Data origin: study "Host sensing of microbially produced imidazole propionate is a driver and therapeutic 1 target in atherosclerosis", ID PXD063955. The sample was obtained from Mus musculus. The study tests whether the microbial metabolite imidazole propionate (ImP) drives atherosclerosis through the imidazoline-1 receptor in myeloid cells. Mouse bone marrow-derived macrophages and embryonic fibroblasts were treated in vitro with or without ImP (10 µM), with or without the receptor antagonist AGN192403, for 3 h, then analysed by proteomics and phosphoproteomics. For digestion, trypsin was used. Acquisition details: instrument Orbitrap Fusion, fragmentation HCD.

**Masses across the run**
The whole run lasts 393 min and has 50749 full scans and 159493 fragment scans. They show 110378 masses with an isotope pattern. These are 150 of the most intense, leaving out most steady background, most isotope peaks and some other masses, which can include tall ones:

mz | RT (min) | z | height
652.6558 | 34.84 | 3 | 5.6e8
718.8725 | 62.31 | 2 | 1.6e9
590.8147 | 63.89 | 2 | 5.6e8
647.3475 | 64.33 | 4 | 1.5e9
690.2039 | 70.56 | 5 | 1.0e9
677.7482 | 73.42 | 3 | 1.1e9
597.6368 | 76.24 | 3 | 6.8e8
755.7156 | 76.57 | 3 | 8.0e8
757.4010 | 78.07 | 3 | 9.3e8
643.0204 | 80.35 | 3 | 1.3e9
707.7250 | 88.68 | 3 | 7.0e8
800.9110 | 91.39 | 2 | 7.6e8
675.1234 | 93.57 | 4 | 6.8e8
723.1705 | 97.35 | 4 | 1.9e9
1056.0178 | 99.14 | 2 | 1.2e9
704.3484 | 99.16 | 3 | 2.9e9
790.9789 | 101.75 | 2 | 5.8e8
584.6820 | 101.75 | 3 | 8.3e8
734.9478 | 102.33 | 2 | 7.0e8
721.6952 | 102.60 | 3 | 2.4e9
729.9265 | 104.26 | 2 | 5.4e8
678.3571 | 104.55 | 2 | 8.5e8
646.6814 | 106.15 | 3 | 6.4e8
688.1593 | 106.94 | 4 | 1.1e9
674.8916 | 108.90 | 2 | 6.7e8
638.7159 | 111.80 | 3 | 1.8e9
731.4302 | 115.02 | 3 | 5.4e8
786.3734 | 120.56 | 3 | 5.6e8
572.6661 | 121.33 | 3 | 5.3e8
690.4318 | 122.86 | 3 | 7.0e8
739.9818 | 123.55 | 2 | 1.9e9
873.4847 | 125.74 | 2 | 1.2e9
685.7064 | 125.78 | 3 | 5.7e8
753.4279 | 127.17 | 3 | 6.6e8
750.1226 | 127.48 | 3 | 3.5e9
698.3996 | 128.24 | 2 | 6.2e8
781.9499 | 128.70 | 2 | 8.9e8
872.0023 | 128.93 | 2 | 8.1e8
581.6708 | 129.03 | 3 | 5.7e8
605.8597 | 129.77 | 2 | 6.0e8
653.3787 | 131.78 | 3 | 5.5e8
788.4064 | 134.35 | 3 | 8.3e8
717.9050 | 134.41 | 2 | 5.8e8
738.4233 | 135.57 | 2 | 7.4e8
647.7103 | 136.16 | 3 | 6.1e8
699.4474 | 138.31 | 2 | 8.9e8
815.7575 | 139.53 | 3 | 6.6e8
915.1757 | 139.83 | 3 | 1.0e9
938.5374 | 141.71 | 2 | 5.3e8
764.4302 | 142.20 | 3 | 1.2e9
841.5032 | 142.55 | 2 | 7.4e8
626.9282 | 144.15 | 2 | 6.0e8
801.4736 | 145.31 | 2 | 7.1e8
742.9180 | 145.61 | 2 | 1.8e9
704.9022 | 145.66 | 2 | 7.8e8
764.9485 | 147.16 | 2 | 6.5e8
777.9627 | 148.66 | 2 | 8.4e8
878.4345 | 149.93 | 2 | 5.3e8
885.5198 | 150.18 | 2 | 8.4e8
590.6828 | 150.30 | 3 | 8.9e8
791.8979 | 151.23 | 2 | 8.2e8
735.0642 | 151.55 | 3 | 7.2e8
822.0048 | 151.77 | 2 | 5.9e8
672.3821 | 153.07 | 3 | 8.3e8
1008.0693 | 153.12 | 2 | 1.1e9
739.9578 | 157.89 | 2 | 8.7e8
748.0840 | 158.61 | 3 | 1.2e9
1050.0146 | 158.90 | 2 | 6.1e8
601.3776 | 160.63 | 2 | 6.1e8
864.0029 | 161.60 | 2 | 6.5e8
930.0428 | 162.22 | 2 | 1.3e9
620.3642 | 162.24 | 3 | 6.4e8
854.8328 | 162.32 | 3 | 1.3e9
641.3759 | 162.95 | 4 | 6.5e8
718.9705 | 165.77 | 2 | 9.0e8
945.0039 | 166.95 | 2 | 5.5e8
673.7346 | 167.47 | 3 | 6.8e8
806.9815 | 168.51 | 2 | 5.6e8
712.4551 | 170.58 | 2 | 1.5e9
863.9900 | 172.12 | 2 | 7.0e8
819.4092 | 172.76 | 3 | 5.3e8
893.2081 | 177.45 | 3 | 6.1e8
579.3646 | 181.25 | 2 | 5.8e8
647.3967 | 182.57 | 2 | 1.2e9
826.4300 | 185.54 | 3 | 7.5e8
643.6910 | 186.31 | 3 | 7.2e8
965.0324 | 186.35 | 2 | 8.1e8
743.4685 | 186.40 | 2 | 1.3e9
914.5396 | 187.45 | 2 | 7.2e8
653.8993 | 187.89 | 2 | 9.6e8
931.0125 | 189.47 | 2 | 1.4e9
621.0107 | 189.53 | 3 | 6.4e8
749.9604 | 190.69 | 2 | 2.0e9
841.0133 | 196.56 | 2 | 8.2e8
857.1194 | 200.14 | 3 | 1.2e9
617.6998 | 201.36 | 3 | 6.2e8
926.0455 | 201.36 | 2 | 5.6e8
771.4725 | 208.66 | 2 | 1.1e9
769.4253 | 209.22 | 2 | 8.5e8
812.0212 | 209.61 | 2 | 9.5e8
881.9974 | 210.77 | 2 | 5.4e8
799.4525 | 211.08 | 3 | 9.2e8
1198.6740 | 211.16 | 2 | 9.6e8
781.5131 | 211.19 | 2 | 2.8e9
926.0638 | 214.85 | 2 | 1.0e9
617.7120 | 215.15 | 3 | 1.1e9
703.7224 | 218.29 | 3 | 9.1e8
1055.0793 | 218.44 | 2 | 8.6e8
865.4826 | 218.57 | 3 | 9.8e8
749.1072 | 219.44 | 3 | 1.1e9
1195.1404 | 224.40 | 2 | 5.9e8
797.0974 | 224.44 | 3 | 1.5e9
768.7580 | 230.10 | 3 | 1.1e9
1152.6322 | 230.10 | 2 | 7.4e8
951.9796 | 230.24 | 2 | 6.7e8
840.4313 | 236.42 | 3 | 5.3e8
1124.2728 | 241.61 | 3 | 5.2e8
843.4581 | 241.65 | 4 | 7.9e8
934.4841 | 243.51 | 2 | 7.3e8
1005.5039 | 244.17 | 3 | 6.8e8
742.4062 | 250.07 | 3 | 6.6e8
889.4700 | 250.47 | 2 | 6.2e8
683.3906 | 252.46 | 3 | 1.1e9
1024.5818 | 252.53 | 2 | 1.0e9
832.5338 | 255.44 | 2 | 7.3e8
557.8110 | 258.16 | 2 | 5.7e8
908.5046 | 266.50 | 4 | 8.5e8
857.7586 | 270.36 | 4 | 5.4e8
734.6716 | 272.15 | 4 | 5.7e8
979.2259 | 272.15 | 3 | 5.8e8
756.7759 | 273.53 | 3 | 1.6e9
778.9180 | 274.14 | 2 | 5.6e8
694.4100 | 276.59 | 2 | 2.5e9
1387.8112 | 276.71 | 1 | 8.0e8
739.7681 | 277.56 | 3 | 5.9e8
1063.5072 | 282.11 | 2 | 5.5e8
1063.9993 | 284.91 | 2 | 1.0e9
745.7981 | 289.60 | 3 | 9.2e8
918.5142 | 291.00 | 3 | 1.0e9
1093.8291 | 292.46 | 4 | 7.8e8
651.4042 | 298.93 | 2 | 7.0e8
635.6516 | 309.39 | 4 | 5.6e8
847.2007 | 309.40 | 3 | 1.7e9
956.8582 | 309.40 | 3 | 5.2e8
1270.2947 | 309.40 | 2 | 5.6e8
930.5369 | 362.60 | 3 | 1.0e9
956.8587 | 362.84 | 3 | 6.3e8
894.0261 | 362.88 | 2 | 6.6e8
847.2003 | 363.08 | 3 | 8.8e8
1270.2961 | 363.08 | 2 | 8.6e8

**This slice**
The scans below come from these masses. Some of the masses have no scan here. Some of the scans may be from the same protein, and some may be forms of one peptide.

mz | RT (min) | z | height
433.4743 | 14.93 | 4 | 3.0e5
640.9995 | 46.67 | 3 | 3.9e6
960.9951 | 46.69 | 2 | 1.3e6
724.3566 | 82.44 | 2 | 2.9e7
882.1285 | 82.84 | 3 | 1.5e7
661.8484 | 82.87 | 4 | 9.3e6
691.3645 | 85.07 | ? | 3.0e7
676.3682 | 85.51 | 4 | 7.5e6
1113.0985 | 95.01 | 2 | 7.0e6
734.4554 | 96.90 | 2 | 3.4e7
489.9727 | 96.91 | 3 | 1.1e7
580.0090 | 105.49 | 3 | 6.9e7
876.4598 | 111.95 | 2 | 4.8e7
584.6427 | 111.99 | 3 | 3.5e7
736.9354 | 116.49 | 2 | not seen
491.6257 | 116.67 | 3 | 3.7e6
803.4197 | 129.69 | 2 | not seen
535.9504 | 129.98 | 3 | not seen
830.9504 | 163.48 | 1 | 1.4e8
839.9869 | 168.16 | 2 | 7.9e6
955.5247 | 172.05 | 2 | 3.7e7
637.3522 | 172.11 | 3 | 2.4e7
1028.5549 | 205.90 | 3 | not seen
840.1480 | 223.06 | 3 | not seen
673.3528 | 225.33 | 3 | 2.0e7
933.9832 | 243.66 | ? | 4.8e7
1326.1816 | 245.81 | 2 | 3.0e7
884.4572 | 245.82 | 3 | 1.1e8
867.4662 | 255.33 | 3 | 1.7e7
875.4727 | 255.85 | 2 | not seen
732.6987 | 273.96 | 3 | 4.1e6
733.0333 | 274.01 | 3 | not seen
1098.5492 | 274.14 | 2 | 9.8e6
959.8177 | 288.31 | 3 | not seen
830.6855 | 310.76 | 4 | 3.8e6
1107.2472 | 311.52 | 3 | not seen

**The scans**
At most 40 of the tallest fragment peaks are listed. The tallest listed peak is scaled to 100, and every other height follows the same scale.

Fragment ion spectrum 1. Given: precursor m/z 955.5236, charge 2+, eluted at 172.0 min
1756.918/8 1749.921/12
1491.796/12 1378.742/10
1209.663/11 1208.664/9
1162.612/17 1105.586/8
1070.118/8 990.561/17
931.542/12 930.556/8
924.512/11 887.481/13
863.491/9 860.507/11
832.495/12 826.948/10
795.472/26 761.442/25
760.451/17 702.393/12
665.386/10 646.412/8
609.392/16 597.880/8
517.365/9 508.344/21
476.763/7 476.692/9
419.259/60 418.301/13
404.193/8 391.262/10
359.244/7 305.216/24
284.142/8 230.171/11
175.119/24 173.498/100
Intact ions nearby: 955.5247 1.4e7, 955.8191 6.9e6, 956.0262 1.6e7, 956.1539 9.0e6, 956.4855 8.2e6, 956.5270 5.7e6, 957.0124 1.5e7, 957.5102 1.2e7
Proposed peptide: [+304.2071]-NPWGQVEWTGK[+304.2071]
How sure: 0.99
Protein: Calpain-2 catalytic subunit (Capn2, O08529)
Fragment annotation: 419.259 is b1 | 795.472 is y4 | 305.216 is whole tag | 508.344 is y2 | 609.392 is y3 | 887.481 is b5 | 1491.796 is y10 | 702.393 is b3 | 924.512 is y5 | 1209.663 is y8 iso1 | 391.262 is a1 | 1208.664 is y8

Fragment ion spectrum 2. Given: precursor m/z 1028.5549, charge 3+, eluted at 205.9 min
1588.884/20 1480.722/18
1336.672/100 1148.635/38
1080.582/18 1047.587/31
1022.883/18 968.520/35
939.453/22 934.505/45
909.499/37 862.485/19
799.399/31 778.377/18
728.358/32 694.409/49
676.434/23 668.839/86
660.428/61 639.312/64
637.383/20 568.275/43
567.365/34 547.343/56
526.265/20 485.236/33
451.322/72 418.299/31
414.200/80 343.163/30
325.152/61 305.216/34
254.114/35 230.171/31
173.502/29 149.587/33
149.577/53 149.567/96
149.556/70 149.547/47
Proposed peptide: [+304.2071]-LEIC[+57.0215]NLTPDTLTC[+57.0215]DSYK[+304.2071]K[+304.2071]
How sure: 0.99
Protein: Calpain-2 catalytic subunit (Capn2, O08529)
Fragment annotation: 451.322 is y1 | 660.428 is b3 | 547.343 is b2 | 934.505 is b5 | 1148.635 is b7 | 968.520 is y11 2+ | 305.216 is whole tag | 567.365 is y4 2+ | 418.299 is b1 | 1047.587 is b6 | 862.485 is y9 2+ | 1022.883 is precursor-NH3 3+

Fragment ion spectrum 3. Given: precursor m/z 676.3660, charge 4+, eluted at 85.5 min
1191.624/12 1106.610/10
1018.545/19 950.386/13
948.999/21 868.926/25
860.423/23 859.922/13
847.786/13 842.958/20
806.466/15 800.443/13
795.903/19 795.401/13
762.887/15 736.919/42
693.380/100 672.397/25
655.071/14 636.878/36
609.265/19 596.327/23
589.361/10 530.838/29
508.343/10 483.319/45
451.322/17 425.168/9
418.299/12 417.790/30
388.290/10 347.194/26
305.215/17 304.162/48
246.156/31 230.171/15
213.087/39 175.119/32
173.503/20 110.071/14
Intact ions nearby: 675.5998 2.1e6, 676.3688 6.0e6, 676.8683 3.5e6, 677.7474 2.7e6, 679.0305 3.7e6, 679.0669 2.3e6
Proposed peptide: [+304.2071]-PK[+304.2071]PEPDAEPDPDLPGGGLHR
How sure: 0.99
Protein: Zinc finger protein 593 (Znf593, Q9DB42)
Fragment annotation: 693.380 is y7 | 736.919 is b8 2+ | 213.087 is PD internal | 636.878 is b6 2+ | 175.119 is y1 | 417.790 is b2 2+ | 530.838 is b4 2+ | 347.194 is y7 2+ | 672.397 is b7 2+ | 596.327 is y6 | 948.999 is b12 2+ | 842.958 is b10 2+ | 1018.545 is y10 | 305.215 is whole tag | 806.466 is y8 | 110.071 is imm H | 425.168 is PDPD internal

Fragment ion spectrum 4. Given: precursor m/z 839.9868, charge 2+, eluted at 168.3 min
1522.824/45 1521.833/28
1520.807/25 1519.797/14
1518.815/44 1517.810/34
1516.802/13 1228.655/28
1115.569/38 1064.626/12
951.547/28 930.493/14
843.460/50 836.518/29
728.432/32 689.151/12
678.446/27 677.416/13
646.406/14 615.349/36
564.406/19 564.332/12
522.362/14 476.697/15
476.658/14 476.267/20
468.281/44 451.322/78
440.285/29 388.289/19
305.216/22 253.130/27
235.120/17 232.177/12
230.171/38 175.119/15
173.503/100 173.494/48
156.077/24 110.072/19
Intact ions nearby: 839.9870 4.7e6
Proposed peptide: [+304.2071]-YFIDSANLK[+304.2071]
How sure: 0.99
Protein: Zinc finger protein 593 (Znf593, Q9DB42)
Fragment annotation: 451.322 is y1 | 843.460 is b4 | 468.281 is b1 | 1115.569 is b7 | 615.349 is b2 | 728.432 is b3 | 440.285 is a1 | 836.518 is y5 | 951.547 is y6 | 1228.655 is b8 | 678.446 is y3 | 305.216 is whole tag | 564.406 is y2 | 930.493 is b5 | 1064.626 is y7

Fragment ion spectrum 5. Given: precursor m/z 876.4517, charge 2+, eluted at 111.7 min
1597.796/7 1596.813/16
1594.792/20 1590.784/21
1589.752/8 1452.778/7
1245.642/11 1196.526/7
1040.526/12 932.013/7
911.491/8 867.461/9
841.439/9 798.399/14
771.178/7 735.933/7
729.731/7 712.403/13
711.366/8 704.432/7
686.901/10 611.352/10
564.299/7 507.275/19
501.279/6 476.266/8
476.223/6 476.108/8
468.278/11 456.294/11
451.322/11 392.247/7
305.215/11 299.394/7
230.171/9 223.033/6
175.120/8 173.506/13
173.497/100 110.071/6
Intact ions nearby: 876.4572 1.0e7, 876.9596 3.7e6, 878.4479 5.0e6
Proposed peptide: [+304.2071]-SDGFSIETC[+57.0215]K[+304.2071]
How sure: 0.90
Protein: Calpain-2 catalytic subunit (Capn2, O08529)
Fragment annotation: 507.275 is b2 | 798.399 is b5 | 712.403 is y3 | 1040.526 is b7 | 305.215 is whole tag | 451.322 is y1 | 1245.642 is y8 | 611.352 is y2 | 867.461 is precursor-H2O 2+ | 841.439 is y4 | 911.491 is b6 | 711.366 is b4 | 564.299 is b3 | 392.247 is b1

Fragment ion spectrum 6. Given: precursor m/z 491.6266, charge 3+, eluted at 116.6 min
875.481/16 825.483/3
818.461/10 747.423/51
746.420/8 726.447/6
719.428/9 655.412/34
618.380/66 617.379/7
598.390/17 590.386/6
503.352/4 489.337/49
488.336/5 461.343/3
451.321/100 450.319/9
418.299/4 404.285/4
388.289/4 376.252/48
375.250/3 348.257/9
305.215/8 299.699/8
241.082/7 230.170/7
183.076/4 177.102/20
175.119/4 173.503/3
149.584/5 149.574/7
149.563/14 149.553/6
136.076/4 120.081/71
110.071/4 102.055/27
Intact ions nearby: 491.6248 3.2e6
Proposed peptide: [+304.2071]-ALEEAGFK[+304.2071]
How sure: 0.99
Protein: Calpain-2 catalytic subunit (Capn2, O08529)
Fragment annotation: 451.321 is y1 | 120.081 is imm F | 618.380 is b3 | 747.423 is b4 | 489.337 is b2 | 376.252 is b1 | 655.412 is y3 | 102.055 is imm E | 598.390 is y2 | 875.481 is b6 | 818.461 is b5 | 719.428 is a4 | 348.257 is a1 | 299.699 is y2 2+ | 305.215 is whole tag | 590.386 is a3 | 726.447 is y4 | 461.343 is a2

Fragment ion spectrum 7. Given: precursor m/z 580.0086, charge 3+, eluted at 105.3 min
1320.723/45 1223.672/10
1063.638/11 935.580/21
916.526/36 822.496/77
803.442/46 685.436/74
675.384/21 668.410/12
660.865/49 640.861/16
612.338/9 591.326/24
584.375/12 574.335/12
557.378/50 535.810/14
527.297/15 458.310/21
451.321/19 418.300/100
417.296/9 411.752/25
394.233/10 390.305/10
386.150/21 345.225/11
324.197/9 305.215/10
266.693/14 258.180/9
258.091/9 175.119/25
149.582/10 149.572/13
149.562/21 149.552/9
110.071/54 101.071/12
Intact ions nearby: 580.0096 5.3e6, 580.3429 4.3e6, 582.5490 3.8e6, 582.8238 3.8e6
Proposed peptide: [+304.2071]-LPC[+57.0215]QLHQVIVAR
How sure: 0.99
Protein: Calpain-2 catalytic subunit (Capn2, O08529)
Fragment annotation: 418.300 is b1 | 822.496 is y7 | 685.436 is y6 | 110.071 is imm H | 557.378 is y5 | 660.865 is y11 2+ | 803.442 is b4 | 1320.723 is y11 | 916.526 is b5 | 411.752 is y7 2+ | 175.119 is y1 | 591.326 is b7 2+ | 458.310 is y4 | 386.150 is PC[+57.0215]Q internal | 675.384 is b3 | 935.580 is y8 | 640.861 is b8 2+ | 527.297 is b6 2+ | 668.410 is y6-NH3 | 101.071 is imm Q | 574.335 is precursor-NH3 3+ | 345.225 is y3 | 1063.638 is y9 | 305.215 is whole tag | 1223.672 is y10 | 390.305 is a1 | 258.091 is PC[+57.0215] internal | 612.338 is y10 2+

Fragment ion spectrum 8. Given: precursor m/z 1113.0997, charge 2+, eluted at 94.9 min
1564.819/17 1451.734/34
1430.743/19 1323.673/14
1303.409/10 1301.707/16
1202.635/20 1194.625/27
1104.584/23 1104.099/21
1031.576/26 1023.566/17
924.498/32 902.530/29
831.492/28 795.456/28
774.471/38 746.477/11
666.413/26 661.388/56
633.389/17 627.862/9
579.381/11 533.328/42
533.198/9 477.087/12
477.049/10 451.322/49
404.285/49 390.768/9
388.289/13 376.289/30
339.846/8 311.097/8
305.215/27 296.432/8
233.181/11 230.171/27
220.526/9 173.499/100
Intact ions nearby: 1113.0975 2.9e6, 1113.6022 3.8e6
Proposed peptide: [+304.2071]-VEQLGAEGNVEESQK[+304.2071]
How sure: 0.99
Protein: Putative RNA-binding protein Luc7-like 2 (Luc7l2, Q7TNC4)
Fragment annotation: 661.388 is b3 | 451.322 is y1 | 404.285 is b1 | 533.328 is b2 | 774.471 is b4 | 1451.734 is y11 | 924.498 is y5 | 376.289 is a1 | 902.530 is b6 | 795.456 is y4 | 831.492 is b5 | 305.215 is whole tag | 1194.625 is y8 | 1031.576 is b7 | 666.413 is y3 | 1104.584 is precursor-NH3 2+ | 1104.099 is precursor-H2O 2+ | 1202.635 is b9 | 1430.743 is b11 | 1564.819 is y12 | 1023.566 is y6 | 633.389 is a3 | 1301.707 is b10 | 1323.673 is y9 | 579.381 is y2 | 746.477 is a4

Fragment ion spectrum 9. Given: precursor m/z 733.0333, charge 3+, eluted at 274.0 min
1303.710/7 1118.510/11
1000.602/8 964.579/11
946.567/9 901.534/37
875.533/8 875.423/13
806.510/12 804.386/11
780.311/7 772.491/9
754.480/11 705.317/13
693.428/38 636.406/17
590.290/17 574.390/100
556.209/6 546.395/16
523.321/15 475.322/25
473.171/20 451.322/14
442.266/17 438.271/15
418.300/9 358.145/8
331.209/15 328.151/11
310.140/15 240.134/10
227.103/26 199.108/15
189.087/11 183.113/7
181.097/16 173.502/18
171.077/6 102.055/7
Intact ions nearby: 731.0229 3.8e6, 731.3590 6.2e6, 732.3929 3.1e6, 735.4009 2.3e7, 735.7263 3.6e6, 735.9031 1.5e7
Proposed peptide: [+304.2071]-LGVPTEVSTDIPEMDTST via the M+1 peak
How sure: 0.90
Protein: Zinc finger protein 593 (Znf593, Q9DB42)
Fragment annotation: 574.390 is b3 | 901.534 is b6 | 475.322 is b2 | 473.171 is PEMD internal | 546.395 is a3 | 310.140 is PTE-H2O internal | 754.480 is b5-H2O | 189.087 is y2-H2O | 328.151 is PTE internal | 772.491 is b5 | 418.300 is b1 | 358.145 is PEM internal | 1000.602 is b7 | 1303.710 is b10 | 102.055 is y1-H2O | 780.311 is y7

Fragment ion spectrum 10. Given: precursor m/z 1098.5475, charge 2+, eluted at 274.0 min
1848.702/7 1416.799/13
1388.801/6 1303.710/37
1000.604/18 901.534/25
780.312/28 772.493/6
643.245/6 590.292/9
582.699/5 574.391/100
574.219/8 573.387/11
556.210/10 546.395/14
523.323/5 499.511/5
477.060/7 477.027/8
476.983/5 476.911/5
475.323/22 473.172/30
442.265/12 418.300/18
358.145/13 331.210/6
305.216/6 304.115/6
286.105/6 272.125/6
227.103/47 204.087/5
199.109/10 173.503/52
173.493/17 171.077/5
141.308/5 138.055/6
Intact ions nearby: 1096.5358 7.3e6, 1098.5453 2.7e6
Proposed peptide: [+304.2071]-LGVPTEVSTDIPEMDTST
How sure: 0.90
Protein: Zinc finger protein 593 (Znf593, Q9DB42)
Fragment annotation: 574.391 is b3 | 227.103 is PE internal | 1303.710 is b10 | 473.172 is PEMD internal | 780.312 is y7 | 901.534 is b6 | 475.323 is b2 | 418.300 is b1 | 1000.604 is b7 | 546.395 is a3 | 1416.799 is b11 | 358.145 is PEM internal | 199.109 is PT internal | 574.219 is PEMDT internal | 772.493 is b5 | 286.105 is STD-H2O internal | 305.216 is whole tag | 304.115 is STD internal | 1388.801 is a11

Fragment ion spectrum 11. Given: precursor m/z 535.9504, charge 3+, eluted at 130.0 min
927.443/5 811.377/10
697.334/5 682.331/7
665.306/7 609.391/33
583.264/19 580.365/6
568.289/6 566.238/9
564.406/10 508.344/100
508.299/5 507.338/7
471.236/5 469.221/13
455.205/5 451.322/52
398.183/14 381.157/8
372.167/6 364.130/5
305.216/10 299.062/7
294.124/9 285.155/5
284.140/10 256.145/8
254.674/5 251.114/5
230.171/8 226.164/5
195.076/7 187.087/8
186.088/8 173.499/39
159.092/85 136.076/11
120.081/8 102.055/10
Relative to scan 1, the neutral mass is about 304.20 Da lighter. The peaks in common include that scan's y2 and y3. Shifted by that mass: scan 1's b3 to 398.183, b5 to 583.264.
Proposed peptide: NPWGQVEWTGK[+304.2071]
How sure: 0.99
Protein: Calpain-2 catalytic subunit (Capn2, O08529)
Fragment annotation: 508.344 is y2 | 159.092 is imm W | 451.322 is y1 | 609.391 is y3 | 583.264 is b5 | 398.183 is b3 | 469.221 is PWGQ internal | 811.377 is b7 | 284.140 is PW internal | 102.055 is imm E | 305.216 is whole tag | 566.238 is b5-NH3 | 186.088 is GQ internal | 381.157 is b3-NH3 | 256.145 is PW-CO internal | 195.076 is b2-NH3 | 665.306 is b6-NH3 | 682.331 is b6 | 568.289 is PWGQV internal | 372.167 is WGQ internal | 697.334 is PWGQVE internal | 471.236 is WGQV internal | 254.674 is y2 2+ | 285.155 is GQV internal | 455.205 is b4 | 226.164 is y1 2+

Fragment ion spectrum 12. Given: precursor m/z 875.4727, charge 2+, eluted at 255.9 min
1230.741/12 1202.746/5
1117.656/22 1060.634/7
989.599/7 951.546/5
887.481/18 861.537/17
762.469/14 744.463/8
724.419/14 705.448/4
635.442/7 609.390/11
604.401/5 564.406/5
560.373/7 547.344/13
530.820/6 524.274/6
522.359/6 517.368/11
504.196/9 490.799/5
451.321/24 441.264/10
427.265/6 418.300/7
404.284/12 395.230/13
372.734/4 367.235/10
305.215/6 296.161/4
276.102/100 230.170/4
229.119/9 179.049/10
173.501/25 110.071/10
Proposed peptide: [+304.2071]-VISTGVQAGIPM[+15.9949]PC[+57.0215]
How sure: 0.85
Protein: 6-phosphogluconate dehydrogenase, decarboxylating (Pgd, Q9DCD0)
Fragment annotation: 276.102 is y2 | 1117.656 is b9 | 861.537 is b6 | 762.469 is b5 | 1230.741 is b10 | 404.284 is b1 | 517.368 is b2 | 179.049 is y1 | 744.463 is b5-H2O | 989.599 is b7 | 1060.634 is b8 | 305.215 is whole tag | 1202.746 is a10 | 604.401 is b3 | 705.448 is b4

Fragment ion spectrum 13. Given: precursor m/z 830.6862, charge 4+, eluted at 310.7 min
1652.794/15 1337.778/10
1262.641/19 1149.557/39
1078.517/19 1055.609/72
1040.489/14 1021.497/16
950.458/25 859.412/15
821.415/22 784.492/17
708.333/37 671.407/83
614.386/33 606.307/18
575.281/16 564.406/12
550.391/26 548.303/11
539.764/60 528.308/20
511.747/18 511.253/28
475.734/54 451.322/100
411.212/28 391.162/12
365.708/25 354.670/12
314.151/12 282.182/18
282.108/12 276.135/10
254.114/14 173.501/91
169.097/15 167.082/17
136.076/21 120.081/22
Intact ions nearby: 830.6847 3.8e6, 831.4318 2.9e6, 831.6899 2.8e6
Proposed peptide: [+304.2071]-NEC[+57.0215]LEAGALFQDPSFPALPSSLGYK[+304.2071]
How sure: 0.99
Protein: Calpain-2 catalytic subunit (Capn2, O08529)
Fragment annotation: 451.322 is y1 | 671.407 is y3 | 1055.609 is y7 | 1149.557 is b8 | 708.333 is b3 | 614.386 is y2 | 950.458 is b5 | 120.081 is imm F | 821.415 is b4 | 136.076 is imm Y | 528.308 is y7 2+ | 1078.517 is b7 | 1262.641 is b9 | 282.182 is PAL internal | 784.492 is y4 | 1021.497 is b6 | 169.097 is PA internal | 1652.794 is b12 | 391.162 is FQD internal | 548.303 is b2 | 276.135 is FQ internal

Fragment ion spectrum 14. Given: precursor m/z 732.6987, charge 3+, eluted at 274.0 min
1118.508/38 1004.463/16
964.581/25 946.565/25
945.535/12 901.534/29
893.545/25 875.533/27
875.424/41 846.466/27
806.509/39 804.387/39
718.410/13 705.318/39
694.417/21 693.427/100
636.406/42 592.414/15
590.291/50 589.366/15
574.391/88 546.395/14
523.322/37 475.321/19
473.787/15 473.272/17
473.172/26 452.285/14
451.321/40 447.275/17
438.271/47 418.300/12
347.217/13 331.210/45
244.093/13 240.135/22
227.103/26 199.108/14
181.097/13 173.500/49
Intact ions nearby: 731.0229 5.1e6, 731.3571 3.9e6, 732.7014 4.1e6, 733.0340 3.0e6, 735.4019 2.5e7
Same neutral mass as scan 10, at another charge and at about the same time. The peaks in common include that scan's b1, b2, b3 and b6.
Proposed peptide: [+304.2071]-LGVPTEVSTDIPEMDTST
How sure: 0.60
Protein: Zinc finger protein 593 (Znf593, Q9DB42), if the peptide is right
Fragment annotation: 574.391 is b3 | 901.534 is b6 | 475.321 is b2 | 546.395 is a3 | 418.300 is b1
Looks chimeric with: [+304.2071]-FALGISAINEAVDSGDVGR (3+), giving 331.210 is y3 | 523.322 is b2 | 590.291 is y6 | 636.406 is b3 | 693.427 is b4 | 705.318 is y7 | 804.387 is y8 | 806.509 is b5 | 875.424 is y9 | 893.545 is b6 | 964.581 is b7 | 1004.463 is y10 | 1118.508 is y11

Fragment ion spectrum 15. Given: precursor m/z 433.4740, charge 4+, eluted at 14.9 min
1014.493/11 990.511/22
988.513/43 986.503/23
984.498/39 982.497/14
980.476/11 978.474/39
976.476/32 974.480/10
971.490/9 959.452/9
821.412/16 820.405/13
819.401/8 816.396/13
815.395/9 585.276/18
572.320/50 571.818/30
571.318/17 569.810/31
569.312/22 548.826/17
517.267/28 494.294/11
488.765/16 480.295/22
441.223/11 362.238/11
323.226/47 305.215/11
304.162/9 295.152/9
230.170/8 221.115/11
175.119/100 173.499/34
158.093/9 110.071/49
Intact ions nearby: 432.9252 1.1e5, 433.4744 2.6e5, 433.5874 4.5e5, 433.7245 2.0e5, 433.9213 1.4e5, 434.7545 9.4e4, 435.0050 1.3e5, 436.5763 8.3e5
Proposed peptide: [+304.2071]-DREAAEGLGSHER
How sure: 0.90
Protein: Calpain-2 catalytic subunit (Capn2, O08529)
Fragment annotation: 175.119 is y1 | 110.071 is imm H | 517.267 is b7 2+ | 585.276 is y5 | 305.215 is whole tag | 441.223 is y3 | 221.115 is y3 2+ | 158.093 is y1-NH3 | 304.162 is y2

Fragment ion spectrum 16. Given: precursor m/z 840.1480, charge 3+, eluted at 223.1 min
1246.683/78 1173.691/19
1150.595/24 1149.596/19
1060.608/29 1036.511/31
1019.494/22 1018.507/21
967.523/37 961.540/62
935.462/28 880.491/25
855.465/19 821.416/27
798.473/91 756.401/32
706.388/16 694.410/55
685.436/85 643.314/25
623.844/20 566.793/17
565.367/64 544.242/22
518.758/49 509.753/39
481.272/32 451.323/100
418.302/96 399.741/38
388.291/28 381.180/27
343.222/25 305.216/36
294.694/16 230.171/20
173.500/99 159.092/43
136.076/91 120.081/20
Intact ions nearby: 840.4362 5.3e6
Proposed peptide: [+304.2071]-LPPGEYVLVPSTFEPHK[+304.2071]
How sure: 0.95
Protein: Calpain-2 catalytic subunit (Capn2, O08529)
Fragment annotation: 451.323 is y1 | 418.302 is b1 | 798.473 is b5 | 136.076 is imm Y | 685.436 is y3 | 1246.683 is y8 | 961.540 is b6 | 305.216 is whole tag | 1060.608 is b7 | 381.180 is PPGE internal | 343.222 is y3 2+ | 643.314 is PPGEYV internal | 544.242 is PPGEY internal | 120.081 is imm F | 623.844 is y8 2+ | 1173.691 is b8 | 294.694 is y2 2+
Looks chimeric with: [+304.2071]-WNTDNTLGTEISWENK[+304.2071] (3+), giving 565.367 is y2 | 694.410 is y3 | 706.388 is b3 | 821.416 is b4 | 880.491 is y4 | 935.462 is b5 | 967.523 is y5 | 1036.511 is b6 | 1149.596 is b7

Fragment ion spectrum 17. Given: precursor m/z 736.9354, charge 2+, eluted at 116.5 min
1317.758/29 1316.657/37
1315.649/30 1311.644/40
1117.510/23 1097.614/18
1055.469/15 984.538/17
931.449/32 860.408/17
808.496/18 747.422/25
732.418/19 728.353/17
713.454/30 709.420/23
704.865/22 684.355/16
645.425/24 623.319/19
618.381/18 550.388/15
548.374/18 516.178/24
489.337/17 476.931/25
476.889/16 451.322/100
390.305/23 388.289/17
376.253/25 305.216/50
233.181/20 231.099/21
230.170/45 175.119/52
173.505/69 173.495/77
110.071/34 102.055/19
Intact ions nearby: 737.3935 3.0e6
Same neutral mass as scan 6, in a different charge state and at about the same time. Recurring here: that scan's b1, b2, b3, b4 and y1.
Proposed peptide: [+304.2071]-ALEEAGFK[+304.2071]
How sure: 0.99
Protein: Calpain-2 catalytic subunit (Capn2, O08529)
Fragment annotation: 451.322 is y1 | 305.216 is whole tag | 376.253 is b1 | 747.422 is b4 | 709.420 is y4-NH3 | 102.055 is imm E | 1097.614 is y7 | 618.381 is b3 | 489.337 is b2 | 984.538 is y6

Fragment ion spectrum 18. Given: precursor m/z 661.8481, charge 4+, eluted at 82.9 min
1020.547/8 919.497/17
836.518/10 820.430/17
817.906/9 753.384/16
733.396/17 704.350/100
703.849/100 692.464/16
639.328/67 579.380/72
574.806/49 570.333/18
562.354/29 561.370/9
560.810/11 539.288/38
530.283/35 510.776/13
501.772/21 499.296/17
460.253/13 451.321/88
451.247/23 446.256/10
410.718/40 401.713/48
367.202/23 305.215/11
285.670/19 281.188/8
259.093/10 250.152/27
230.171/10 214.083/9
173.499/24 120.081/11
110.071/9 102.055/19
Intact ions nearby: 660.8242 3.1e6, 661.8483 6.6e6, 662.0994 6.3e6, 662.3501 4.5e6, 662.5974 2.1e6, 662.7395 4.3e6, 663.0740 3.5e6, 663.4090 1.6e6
Proposed peptide: [+304.2071]-GHAYSVTGAEEVESSGSLQK[+304.2071]
How sure: 0.99
Protein: Calpain-2 catalytic subunit (Capn2, O08529)
Fragment annotation: 704.350 is b11 2+ iso1 | 703.849 is b11 2+ | 451.321 is y1 | 579.380 is y2 | 639.328 is b10 2+ | 574.806 is b9 2+ | 401.713 is b5-H2O 2+ | 410.718 is b5 2+ | 539.288 is b8 2+ | 530.283 is b8-H2O 2+ | 562.354 is y2-NH3 | 250.152 is b2 2+ | 367.202 is b4 2+ | 451.247 is b6-H2O 2+ | 501.772 is b7-H2O 2+ | 285.670 is b3 2+ | 102.055 is imm E | 570.333 is b3 | 820.430 is b5 | 499.296 is b2 | 733.396 is b4 | 919.497 is b6 | 753.384 is b12 2+ | 692.464 is y3 | 510.776 is b7 2+ | 460.253 is b6 2+ | 305.215 is whole tag | 259.093 is EE internal | 836.518 is y5 | 817.906 is b13 2+ | 561.370 is y2-H2O | 110.071 is imm H | 1020.547 is b7

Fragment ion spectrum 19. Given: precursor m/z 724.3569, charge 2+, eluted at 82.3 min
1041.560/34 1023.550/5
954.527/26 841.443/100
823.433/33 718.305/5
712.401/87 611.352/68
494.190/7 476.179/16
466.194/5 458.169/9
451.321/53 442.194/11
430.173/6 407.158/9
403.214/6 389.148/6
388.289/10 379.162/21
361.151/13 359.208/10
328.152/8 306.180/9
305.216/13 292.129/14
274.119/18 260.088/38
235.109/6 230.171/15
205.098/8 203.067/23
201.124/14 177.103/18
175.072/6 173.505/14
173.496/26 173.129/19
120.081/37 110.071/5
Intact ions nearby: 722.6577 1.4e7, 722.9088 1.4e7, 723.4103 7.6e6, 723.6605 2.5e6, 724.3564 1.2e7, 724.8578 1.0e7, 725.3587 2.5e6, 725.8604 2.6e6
Compared with scan 5, the neutral mass is about 304.19 Da lighter. Shared peaks include that scan's y1, y2, y3 and y4.
Proposed peptide: SDGFSIETC[+57.0215]K[+304.2071]
How sure: 0.99
Protein: Calpain-2 catalytic subunit (Capn2, O08529)
Fragment annotation: 841.443 is y4 | 712.401 is y3 | 611.352 is y2 | 451.321 is y1 | 260.088 is b3 | 120.081 is imm F | 1041.560 is y6 | 823.433 is y4-H2O | 954.527 is y5 | 203.067 is b2 | 379.162 is a4 | 173.129 is SI-CO internal | 177.103 is GF-CO internal | 274.119 is GFS-H2O internal | 476.179 is b5-H2O | 292.129 is GFS internal | 201.124 is SI internal | 305.216 is whole tag | 407.158 is b4 | 205.098 is GF internal | 494.190 is b5 | 175.072 is a2 | 389.148 is b4-H2O | 235.109 is FS internal | 1023.550 is y6-H2O | 718.305 is b7-H2O | 466.194 is a5

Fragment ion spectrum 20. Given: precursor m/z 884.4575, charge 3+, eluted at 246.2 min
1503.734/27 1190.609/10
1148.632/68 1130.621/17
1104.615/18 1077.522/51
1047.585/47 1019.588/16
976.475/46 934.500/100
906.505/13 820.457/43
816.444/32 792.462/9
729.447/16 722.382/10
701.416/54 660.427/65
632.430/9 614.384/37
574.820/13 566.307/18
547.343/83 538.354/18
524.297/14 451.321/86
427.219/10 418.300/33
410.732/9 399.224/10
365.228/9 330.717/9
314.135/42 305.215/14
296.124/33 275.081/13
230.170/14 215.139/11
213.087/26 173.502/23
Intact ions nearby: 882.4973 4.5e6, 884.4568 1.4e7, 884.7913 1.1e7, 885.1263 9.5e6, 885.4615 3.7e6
Relative to scan 2, this peptide measures about 432.29 Da lighter. The peaks in common include that scan's b1, b2, b3, b5, b6, b7 and y1.
Proposed peptide: [+304.2071]-LEIC[+57.0215]NLTPDTLTC[+57.0215]DSYK[+304.2071]
How sure: 0.99
Protein: Calpain-2 catalytic subunit (Capn2, O08529)
Fragment annotation: 934.500 is b5 | 451.321 is y1 | 547.343 is b2 | 1148.632 is b7 | 660.427 is b3 | 701.416 is y3 | 1077.522 is y6 | 1047.585 is b6 | 976.475 is y5 | 820.457 is b4 | 314.135 is TPD internal | 614.384 is y2 | 418.300 is b1 | 296.124 is TPD-H2O internal | 816.444 is y4 | 1503.734 is y10 | 213.087 is PD internal | 1130.621 is b7-H2O | 1019.588 is a6 | 305.215 is whole tag | 275.081 is C[+57.0215]N internal | 906.505 is a5 | 215.139 is LT internal | 427.219 is LTPD internal | 1190.609 is y7 | 632.430 is a3 | 792.462 is a4

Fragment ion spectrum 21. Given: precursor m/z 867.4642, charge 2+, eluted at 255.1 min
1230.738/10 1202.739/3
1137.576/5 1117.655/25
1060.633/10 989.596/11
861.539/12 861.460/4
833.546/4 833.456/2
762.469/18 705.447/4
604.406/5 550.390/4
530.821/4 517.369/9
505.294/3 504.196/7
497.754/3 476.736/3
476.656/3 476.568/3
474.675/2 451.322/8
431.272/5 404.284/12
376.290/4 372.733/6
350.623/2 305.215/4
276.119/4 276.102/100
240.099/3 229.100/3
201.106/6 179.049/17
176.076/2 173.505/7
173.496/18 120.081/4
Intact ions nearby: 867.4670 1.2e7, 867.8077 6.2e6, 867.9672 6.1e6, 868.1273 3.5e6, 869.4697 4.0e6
Compared with scan 12, the neutral mass is about 16.02 Da lighter. Shared peaks include scan 12's b5, b6, b7, b8, b9, b10, y1 and y2.
Proposed peptide: [+304.2071]-VISTGVQAGIPMPC[+57.0215]
How sure: 0.99
Protein: 6-phosphogluconate dehydrogenase, decarboxylating (Pgd, Q9DCD0)
Fragment annotation: 276.102 is y2 | 1117.655 is b9 | 762.469 is b5 | 179.049 is y1 | 861.539 is b6 | 404.284 is b1 | 989.596 is b7 | 1230.738 is b10 | 1060.633 is b8 | 517.369 is b2 | 504.196 is y4 | 201.106 is PM-CO internal | 604.406 is b3 | 376.290 is a1 | 833.546 is a6 | 705.447 is b4 | 305.215 is whole tag | 1202.739 is a10 | 229.100 is PM internal

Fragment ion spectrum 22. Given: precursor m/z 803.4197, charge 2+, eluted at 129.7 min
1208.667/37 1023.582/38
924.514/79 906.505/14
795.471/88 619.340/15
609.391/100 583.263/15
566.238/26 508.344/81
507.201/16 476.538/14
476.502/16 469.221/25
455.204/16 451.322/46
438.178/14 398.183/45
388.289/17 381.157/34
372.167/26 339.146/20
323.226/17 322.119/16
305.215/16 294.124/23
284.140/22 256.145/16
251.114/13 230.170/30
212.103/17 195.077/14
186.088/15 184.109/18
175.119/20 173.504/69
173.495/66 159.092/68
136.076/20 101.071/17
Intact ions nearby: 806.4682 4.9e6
Same neutral mass as scan 11, in a different charge state and at about the same time. The peaks in common include scan 11's b3, b4, b5, y1, y2 and y3.
Proposed peptide: NPWGQVEWTGK[+304.2071]
How sure: 0.99
Protein: Calpain-2 catalytic subunit (Capn2, O08529)
Fragment annotation: 609.391 is y3 | 795.471 is y4 | 508.344 is y2 | 924.514 is y5 | 159.092 is imm W | 451.322 is y1 | 398.183 is b3 | 1023.582 is y6 | 1208.667 is y8 | 381.157 is b3-NH3 | 372.167 is WGQ internal | 566.238 is b5-NH3 | 469.221 is PWGQ internal | 284.140 is PW internal | 184.109 is a2 | 212.103 is b2 | 101.071 is imm Q | 455.204 is b4 | 256.145 is PW-CO internal | 305.215 is whole tag | 583.263 is b5 | 186.088 is GQ internal | 438.178 is b4-NH3 | 195.077 is b2-NH3 | 906.505 is y5-H2O

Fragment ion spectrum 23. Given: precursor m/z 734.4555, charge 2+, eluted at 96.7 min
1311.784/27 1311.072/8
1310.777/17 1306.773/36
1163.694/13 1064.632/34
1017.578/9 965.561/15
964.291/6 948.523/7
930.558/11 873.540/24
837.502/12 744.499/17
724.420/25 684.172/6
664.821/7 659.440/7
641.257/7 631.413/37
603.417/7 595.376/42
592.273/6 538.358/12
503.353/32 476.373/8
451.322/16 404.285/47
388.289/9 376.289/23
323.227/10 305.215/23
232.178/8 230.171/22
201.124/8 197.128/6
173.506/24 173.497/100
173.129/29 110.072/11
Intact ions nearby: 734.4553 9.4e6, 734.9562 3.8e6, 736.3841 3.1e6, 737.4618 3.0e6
Proposed peptide: [+304.2071]-VVQLEGSK[+304.2071]
How sure: 0.99
Protein: 6-phosphogluconate dehydrogenase, decarboxylating (Pgd, Q9DCD0)
Fragment annotation: 404.285 is b1 | 595.376 is y3 | 631.413 is b3 | 1064.632 is y7 | 503.353 is b2 | 724.420 is y4 | 873.540 is b5 | 376.289 is a1 | 305.215 is whole tag | 744.499 is b4 | 451.322 is y1 | 965.561 is y6 | 538.358 is y2 | 837.502 is y5 | 930.558 is b6 | 603.417 is a3

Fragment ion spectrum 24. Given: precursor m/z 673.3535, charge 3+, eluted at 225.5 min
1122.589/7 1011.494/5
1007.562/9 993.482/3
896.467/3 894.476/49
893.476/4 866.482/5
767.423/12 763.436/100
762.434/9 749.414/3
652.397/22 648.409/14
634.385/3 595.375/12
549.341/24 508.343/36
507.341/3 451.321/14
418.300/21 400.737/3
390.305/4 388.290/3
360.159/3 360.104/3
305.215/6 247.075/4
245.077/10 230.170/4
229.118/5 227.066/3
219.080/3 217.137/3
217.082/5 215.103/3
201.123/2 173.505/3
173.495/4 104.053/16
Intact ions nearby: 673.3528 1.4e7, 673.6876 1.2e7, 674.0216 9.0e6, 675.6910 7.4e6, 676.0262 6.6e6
Proposed peptide: [+304.2071]-IMVDMLDEDGSGK[+304.2071]
How sure: 0.99
Protein: Calpain-2 catalytic subunit (Capn2, O08529)
Fragment annotation: 763.436 is b4 | 894.476 is b5 | 508.343 is y2 | 549.341 is b2 | 652.397 is y4 | 418.300 is b1 | 104.053 is imm M | 648.409 is b3 | 451.321 is y1 | 595.375 is y3 | 767.423 is y5 | 245.077 is DE internal | 1007.562 is b6 | 1122.589 is b7 | 305.215 is whole tag | 217.082 is DE-CO internal | 229.118 is LD internal | 866.482 is a5 | 1011.494 is y7 | 390.305 is a1 | 247.075 is DM internal | 896.467 is y6 | 215.103 is VD internal | 360.159 is DML internal | 227.066 is DE-H2O internal | 993.482 is y7-H2O | 749.414 is y5-H2O | 360.104 is DED internal | 634.385 is y4-H2O | 219.080 is DM-CO internal | 201.123 is LD-CO internal

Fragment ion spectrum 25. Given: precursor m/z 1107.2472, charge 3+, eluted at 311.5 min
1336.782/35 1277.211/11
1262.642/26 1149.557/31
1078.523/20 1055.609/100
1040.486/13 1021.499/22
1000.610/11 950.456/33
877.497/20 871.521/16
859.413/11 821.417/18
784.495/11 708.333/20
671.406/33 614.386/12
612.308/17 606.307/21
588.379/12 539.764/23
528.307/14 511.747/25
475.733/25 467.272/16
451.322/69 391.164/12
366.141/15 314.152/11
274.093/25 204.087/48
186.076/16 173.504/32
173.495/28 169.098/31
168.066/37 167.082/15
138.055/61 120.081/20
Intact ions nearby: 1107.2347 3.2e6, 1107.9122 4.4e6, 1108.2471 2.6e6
Same neutral mass as scan 13, in a different charge state. Shared peaks include that scan's b8, b9, y1, y2, y3, y4, y7 and y7 2+.
Proposed peptide: [+304.2071]-NEC[+57.0215]LEAGALFQDPSFPALPSSLGYK[+304.2071]
How sure: 0.99
Protein: Calpain-2 catalytic subunit (Capn2, O08529)
Fragment annotation: 1055.609 is y7 | 451.322 is y1 | 1336.782 is y10 | 950.456 is b5 | 671.406 is y3 | 169.098 is PA internal | 1149.557 is b8 | 1262.642 is b9 | 1021.499 is b6 | 1078.523 is b7 | 120.081 is imm F | 708.333 is b3 | 821.417 is b4 | 871.521 is y5 | 528.307 is y7 2+ | 391.164 is FQD internal | 614.386 is y2 | 784.495 is y4

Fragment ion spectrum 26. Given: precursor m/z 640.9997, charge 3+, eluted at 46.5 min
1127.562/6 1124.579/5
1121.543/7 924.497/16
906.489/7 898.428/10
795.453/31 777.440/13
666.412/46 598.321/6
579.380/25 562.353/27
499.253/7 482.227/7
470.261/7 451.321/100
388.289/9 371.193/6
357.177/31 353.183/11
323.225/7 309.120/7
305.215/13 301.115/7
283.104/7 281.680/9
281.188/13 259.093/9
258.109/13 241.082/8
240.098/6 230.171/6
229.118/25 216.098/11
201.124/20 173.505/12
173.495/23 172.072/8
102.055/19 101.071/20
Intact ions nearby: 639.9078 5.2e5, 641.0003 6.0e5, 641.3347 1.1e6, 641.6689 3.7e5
Against scan 8, this peptide measures about 304.21 Da lighter. Recurring here: scan 8's y1, y2, y3, y4 and y5. Moved by the same mass: scan 8's b2 to 229.118, b3 to 357.177, b4 to 470.261, b6 to 598.321, b9 to 898.428.
Proposed peptide: VEQLGAEGNVEESQK[+304.2071]
How sure: 0.99
Protein: Putative RNA-binding protein Luc7-like 2 (Luc7l2, Q7TNC4)
Fragment annotation: 451.321 is y1 | 666.412 is y3 | 357.177 is b3 | 795.453 is y4 | 562.353 is y2-NH3 | 579.380 is y2 | 229.118 is b2 | 101.071 is imm Q | 201.124 is a2 | 102.055 is imm E | 924.497 is y5 | 258.109 is EQ internal | 777.440 is y4-H2O | 305.215 is whole tag | 216.098 is SQ internal | 353.183 is EQL-H2O internal | 898.428 is b9 | 259.093 is EE internal | 281.680 is y2-NH3 2+ | 241.082 is EE-H2O internal | 172.072 is GN internal | 283.104 is EGN-H2O internal | 301.115 is EGN internal | 906.489 is y5-H2O | 470.261 is b4 | 598.321 is b6 | 240.098 is EQ-H2O internal | 371.193 is EQL internal

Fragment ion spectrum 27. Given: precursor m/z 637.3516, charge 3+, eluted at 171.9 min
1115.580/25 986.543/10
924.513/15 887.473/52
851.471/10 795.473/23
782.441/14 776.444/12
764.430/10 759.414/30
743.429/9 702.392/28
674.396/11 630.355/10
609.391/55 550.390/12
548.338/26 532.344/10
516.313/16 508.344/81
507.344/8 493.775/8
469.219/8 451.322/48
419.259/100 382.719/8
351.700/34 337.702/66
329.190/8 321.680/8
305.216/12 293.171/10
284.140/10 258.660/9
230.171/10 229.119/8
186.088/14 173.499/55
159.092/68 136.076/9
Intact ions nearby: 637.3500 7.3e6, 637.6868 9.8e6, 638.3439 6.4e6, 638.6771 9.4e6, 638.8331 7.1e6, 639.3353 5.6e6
The same neutral mass as scan 1, at another charge and at about the same time. Shared peaks include that scan's b1, b3, b5, y2, y3, y4 and y5.
Proposed peptide: [+304.2071]-NPWGQVEWTGK[+304.2071]
How sure: 0.99
Protein: Calpain-2 catalytic subunit (Capn2, O08529)
Fragment annotation: 419.259 is b1 | 508.344 is y2 | 159.092 is imm W | 609.391 is y3 | 887.473 is b5 | 451.322 is y1 | 759.414 is b4 | 702.392 is b3 | 1115.580 is b7 | 795.473 is y4 | 516.313 is b2 | 924.513 is y5 | 186.088 is GQ internal | 305.216 is whole tag | 674.396 is a3 | 986.543 is b6 | 284.140 is PW internal | 469.219 is PWGQ internal | 229.119 is VE internal

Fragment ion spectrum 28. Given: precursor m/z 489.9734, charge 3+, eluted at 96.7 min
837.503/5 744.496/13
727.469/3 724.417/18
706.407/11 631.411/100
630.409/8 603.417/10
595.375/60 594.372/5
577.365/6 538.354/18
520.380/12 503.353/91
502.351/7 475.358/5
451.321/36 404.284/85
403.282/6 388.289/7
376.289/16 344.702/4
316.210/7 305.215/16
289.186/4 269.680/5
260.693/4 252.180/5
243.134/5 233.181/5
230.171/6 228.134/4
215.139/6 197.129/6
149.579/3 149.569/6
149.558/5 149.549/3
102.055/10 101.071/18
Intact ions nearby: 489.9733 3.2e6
The same neutral mass as scan 23, in a different charge state and at about the same time. The peaks in common include that scan's b2, b3, b4, y1, y2, y3, y4 and y5.
Proposed peptide: [+304.2071]-VVQLEGSK[+304.2071]
How sure: 0.99
Protein: 6-phosphogluconate dehydrogenase, decarboxylating (Pgd, Q9DCD0)
Fragment annotation: 631.411 is b3 | 503.353 is b2 | 404.284 is b1 | 595.375 is y3 | 451.321 is y1 | 101.071 is imm Q | 724.417 is y4 | 538.354 is y2 | 305.215 is whole tag | 376.289 is a1 | 744.496 is b4 | 706.407 is y4-H2O | 603.417 is a3 | 102.055 is imm E | 215.139 is LE-CO internal | 577.365 is y3-H2O | 269.680 is y2 2+ | 243.134 is LE internal | 475.358 is a2 | 837.503 is y5 | 228.134 is VQ internal | 289.186 is y3-H2O 2+ | 727.469 is b4-NH3

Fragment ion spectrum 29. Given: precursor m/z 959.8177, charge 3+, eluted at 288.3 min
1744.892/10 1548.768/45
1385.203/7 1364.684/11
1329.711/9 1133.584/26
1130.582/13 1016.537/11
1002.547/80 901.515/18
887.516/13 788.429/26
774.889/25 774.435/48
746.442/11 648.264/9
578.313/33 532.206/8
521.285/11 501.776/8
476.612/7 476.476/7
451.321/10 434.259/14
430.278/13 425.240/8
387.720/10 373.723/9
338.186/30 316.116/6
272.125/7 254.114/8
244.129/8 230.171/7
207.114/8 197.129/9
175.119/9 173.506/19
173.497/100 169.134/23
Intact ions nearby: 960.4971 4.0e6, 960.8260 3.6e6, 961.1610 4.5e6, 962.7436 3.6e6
Proposed peptide: [+304.2071]-ESGPVLDMPVPSSFNDITQEAALR
How sure: 0.90
Protein: Beta-glucuronidase (Gusb, P12265)
Fragment annotation: 1002.547 is b7 | 774.435 is b5 | 1548.768 is y14 | 578.313 is b3 | 1133.584 is b8 | 788.429 is y7 | 774.889 is y14 2+ | 169.134 is PV-CO internal | 901.515 is y8 | 434.259 is b1 | 887.516 is b6 | 430.278 is y4 | 1130.582 is y10 | 1016.537 is y9 | 746.442 is a5 | 1364.684 is y12 | 1744.892 is y16 | 175.119 is y1 | 197.129 is PV internal | 1329.711 is b10 | 648.264 is PSSFND internal | 254.114 is PSS-H2O internal | 425.240 is PVLD internal | 272.125 is PSS internal

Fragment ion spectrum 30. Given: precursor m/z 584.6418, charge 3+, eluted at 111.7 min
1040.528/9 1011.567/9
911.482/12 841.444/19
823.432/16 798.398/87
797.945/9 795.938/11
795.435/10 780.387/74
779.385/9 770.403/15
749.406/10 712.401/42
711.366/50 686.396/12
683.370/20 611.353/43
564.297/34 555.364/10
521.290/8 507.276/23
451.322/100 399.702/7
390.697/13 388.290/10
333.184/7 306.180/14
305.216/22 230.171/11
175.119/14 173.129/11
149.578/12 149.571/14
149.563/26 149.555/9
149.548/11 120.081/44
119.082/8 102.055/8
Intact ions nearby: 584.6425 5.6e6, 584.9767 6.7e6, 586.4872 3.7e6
Same neutral mass as scan 5, at another charge and at about the same time. Shared peaks include that scan's b4, b5, b6, b7, y1, y2, y3 and y4.
Proposed peptide: [+304.2071]-SDGFSIETC[+57.0215]K[+304.2071]
How sure: 0.99
Protein: Calpain-2 catalytic subunit (Capn2, O08529)
Fragment annotation: 451.322 is y1 | 798.398 is b5 | 780.387 is b5-H2O | 711.366 is b4 | 120.081 is imm F | 611.353 is y2 | 712.401 is y3 | 564.297 is b3 | 507.276 is b2 | 305.216 is whole tag | 683.370 is a4 | 841.444 is y4 | 823.432 is y4-H2O | 770.403 is a5 | 306.180 is y2 2+ | 911.482 is b6 | 1040.528 is b7 | 102.055 is imm E

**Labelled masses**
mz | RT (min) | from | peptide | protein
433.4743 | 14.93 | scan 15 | [+304.2071]-DREAAEGLGSHER | Capn2
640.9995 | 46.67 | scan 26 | VEQLGAEGNVEESQK[+304.2071] | Luc7l2
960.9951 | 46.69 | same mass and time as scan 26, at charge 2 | VEQLGAEGNVEESQK[+304.2071] | Luc7l2
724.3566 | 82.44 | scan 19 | SDGFSIETC[+57.0215]K[+304.2071] | Capn2
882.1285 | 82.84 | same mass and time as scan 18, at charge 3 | [+304.2071]-GHAYSVTGAEEVESSGSLQK[+304.2071] | Capn2
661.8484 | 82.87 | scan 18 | [+304.2071]-GHAYSVTGAEEVESSGSLQK[+304.2071] | Capn2
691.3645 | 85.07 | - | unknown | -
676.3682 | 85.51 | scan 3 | [+304.2071]-PK[+304.2071]PEPDAEPDPDLPGGGLHR | Znf593
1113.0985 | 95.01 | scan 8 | [+304.2071]-VEQLGAEGNVEESQK[+304.2071] | Luc7l2
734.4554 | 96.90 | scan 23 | [+304.2071]-VVQLEGSK[+304.2071] | Pgd
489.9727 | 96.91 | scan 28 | [+304.2071]-VVQLEGSK[+304.2071] | Pgd
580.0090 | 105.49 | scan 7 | [+304.2071]-LPC[+57.0215]QLHQVIVAR | Capn2
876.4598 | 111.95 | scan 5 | [+304.2071]-SDGFSIETC[+57.0215]K[+304.2071] | Capn2
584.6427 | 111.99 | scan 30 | [+304.2071]-SDGFSIETC[+57.0215]K[+304.2071] | Capn2
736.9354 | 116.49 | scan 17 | [+304.2071]-ALEEAGFK[+304.2071] | Capn2
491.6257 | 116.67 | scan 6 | [+304.2071]-ALEEAGFK[+304.2071] | Capn2
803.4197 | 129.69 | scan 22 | NPWGQVEWTGK[+304.2071] | Capn2
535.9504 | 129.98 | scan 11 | NPWGQVEWTGK[+304.2071] | Capn2
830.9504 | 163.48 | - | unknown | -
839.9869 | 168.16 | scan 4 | [+304.2071]-YFIDSANLK[+304.2071] | Znf593
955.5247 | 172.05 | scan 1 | [+304.2071]-NPWGQVEWTGK[+304.2071] | Capn2
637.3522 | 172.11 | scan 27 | [+304.2071]-NPWGQVEWTGK[+304.2071] | Capn2
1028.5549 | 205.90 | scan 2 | [+304.2071]-LEIC[+57.0215]NLTPDTLTC[+57.0215]DSYK[+304.2071]K[+304.2071] | Capn2
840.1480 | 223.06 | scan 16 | [+304.2071]-LPPGEYVLVPSTFEPHK[+304.2071] | Capn2
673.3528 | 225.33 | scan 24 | [+304.2071]-IMVDMLDEDGSGK[+304.2071] | Capn2
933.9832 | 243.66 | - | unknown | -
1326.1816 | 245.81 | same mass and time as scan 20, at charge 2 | [+304.2071]-LEIC[+57.0215]NLTPDTLTC[+57.0215]DSYK[+304.2071] | Capn2
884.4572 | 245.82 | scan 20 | [+304.2071]-LEIC[+57.0215]NLTPDTLTC[+57.0215]DSYK[+304.2071] | Capn2
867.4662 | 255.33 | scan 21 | [+304.2071]-VISTGVQAGIPMPC[+57.0215] | Pgd
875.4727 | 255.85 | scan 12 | [+304.2071]-VISTGVQAGIPM[+15.9949]PC[+57.0215] | Pgd
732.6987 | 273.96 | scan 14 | [+304.2071]-LGVPTEVSTDIPEMDTST (uncertain) | Znf593, if the peptide is right
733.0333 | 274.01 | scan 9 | [+304.2071]-LGVPTEVSTDIPEMDTST via the M+1 peak | Znf593
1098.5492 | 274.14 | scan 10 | [+304.2071]-LGVPTEVSTDIPEMDTST | Znf593
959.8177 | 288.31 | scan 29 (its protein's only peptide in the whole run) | [+304.2071]-ESGPVLDMPVPSSFNDITQEAALR | Gusb (rests on one peptide)
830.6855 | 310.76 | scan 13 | [+304.2071]-NEC[+57.0215]LEAGALFQDPSFPALPSSLGYK[+304.2071] | Capn2
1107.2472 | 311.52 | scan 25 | [+304.2071]-NEC[+57.0215]LEAGALFQDPSFPALPSSLGYK[+304.2071] | Capn2

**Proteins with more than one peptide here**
- Scans 1, 2, 5, 6, 7, 11, 13, 15, 16, 17, 18, 19, 20, 22, 24, 25, 27 and 30: 11 peptides of Calpain-2 catalytic subunit (Capn2, O08529). These scans cover residues 11-23, 37-61, 261-280, 286-296, 338-355, 477-493, 569-591 and 630-649 of its 700 residues.
- Scans 3, 4, 9 and 10: 3 peptides of Zinc finger protein 593 (Znf593, Q9DB42). These scans cover residues 43-62, 69-77 and 117-134 of its 134 residues. Scan 14 may belong here too.
- Scans 12, 21, 23 and 28: 2 peptides of 6-phosphogluconate dehydrogenase, decarboxylating (Pgd, Q9DCD0). These scans cover residues 309-316 and 409-422 of its 483 residues.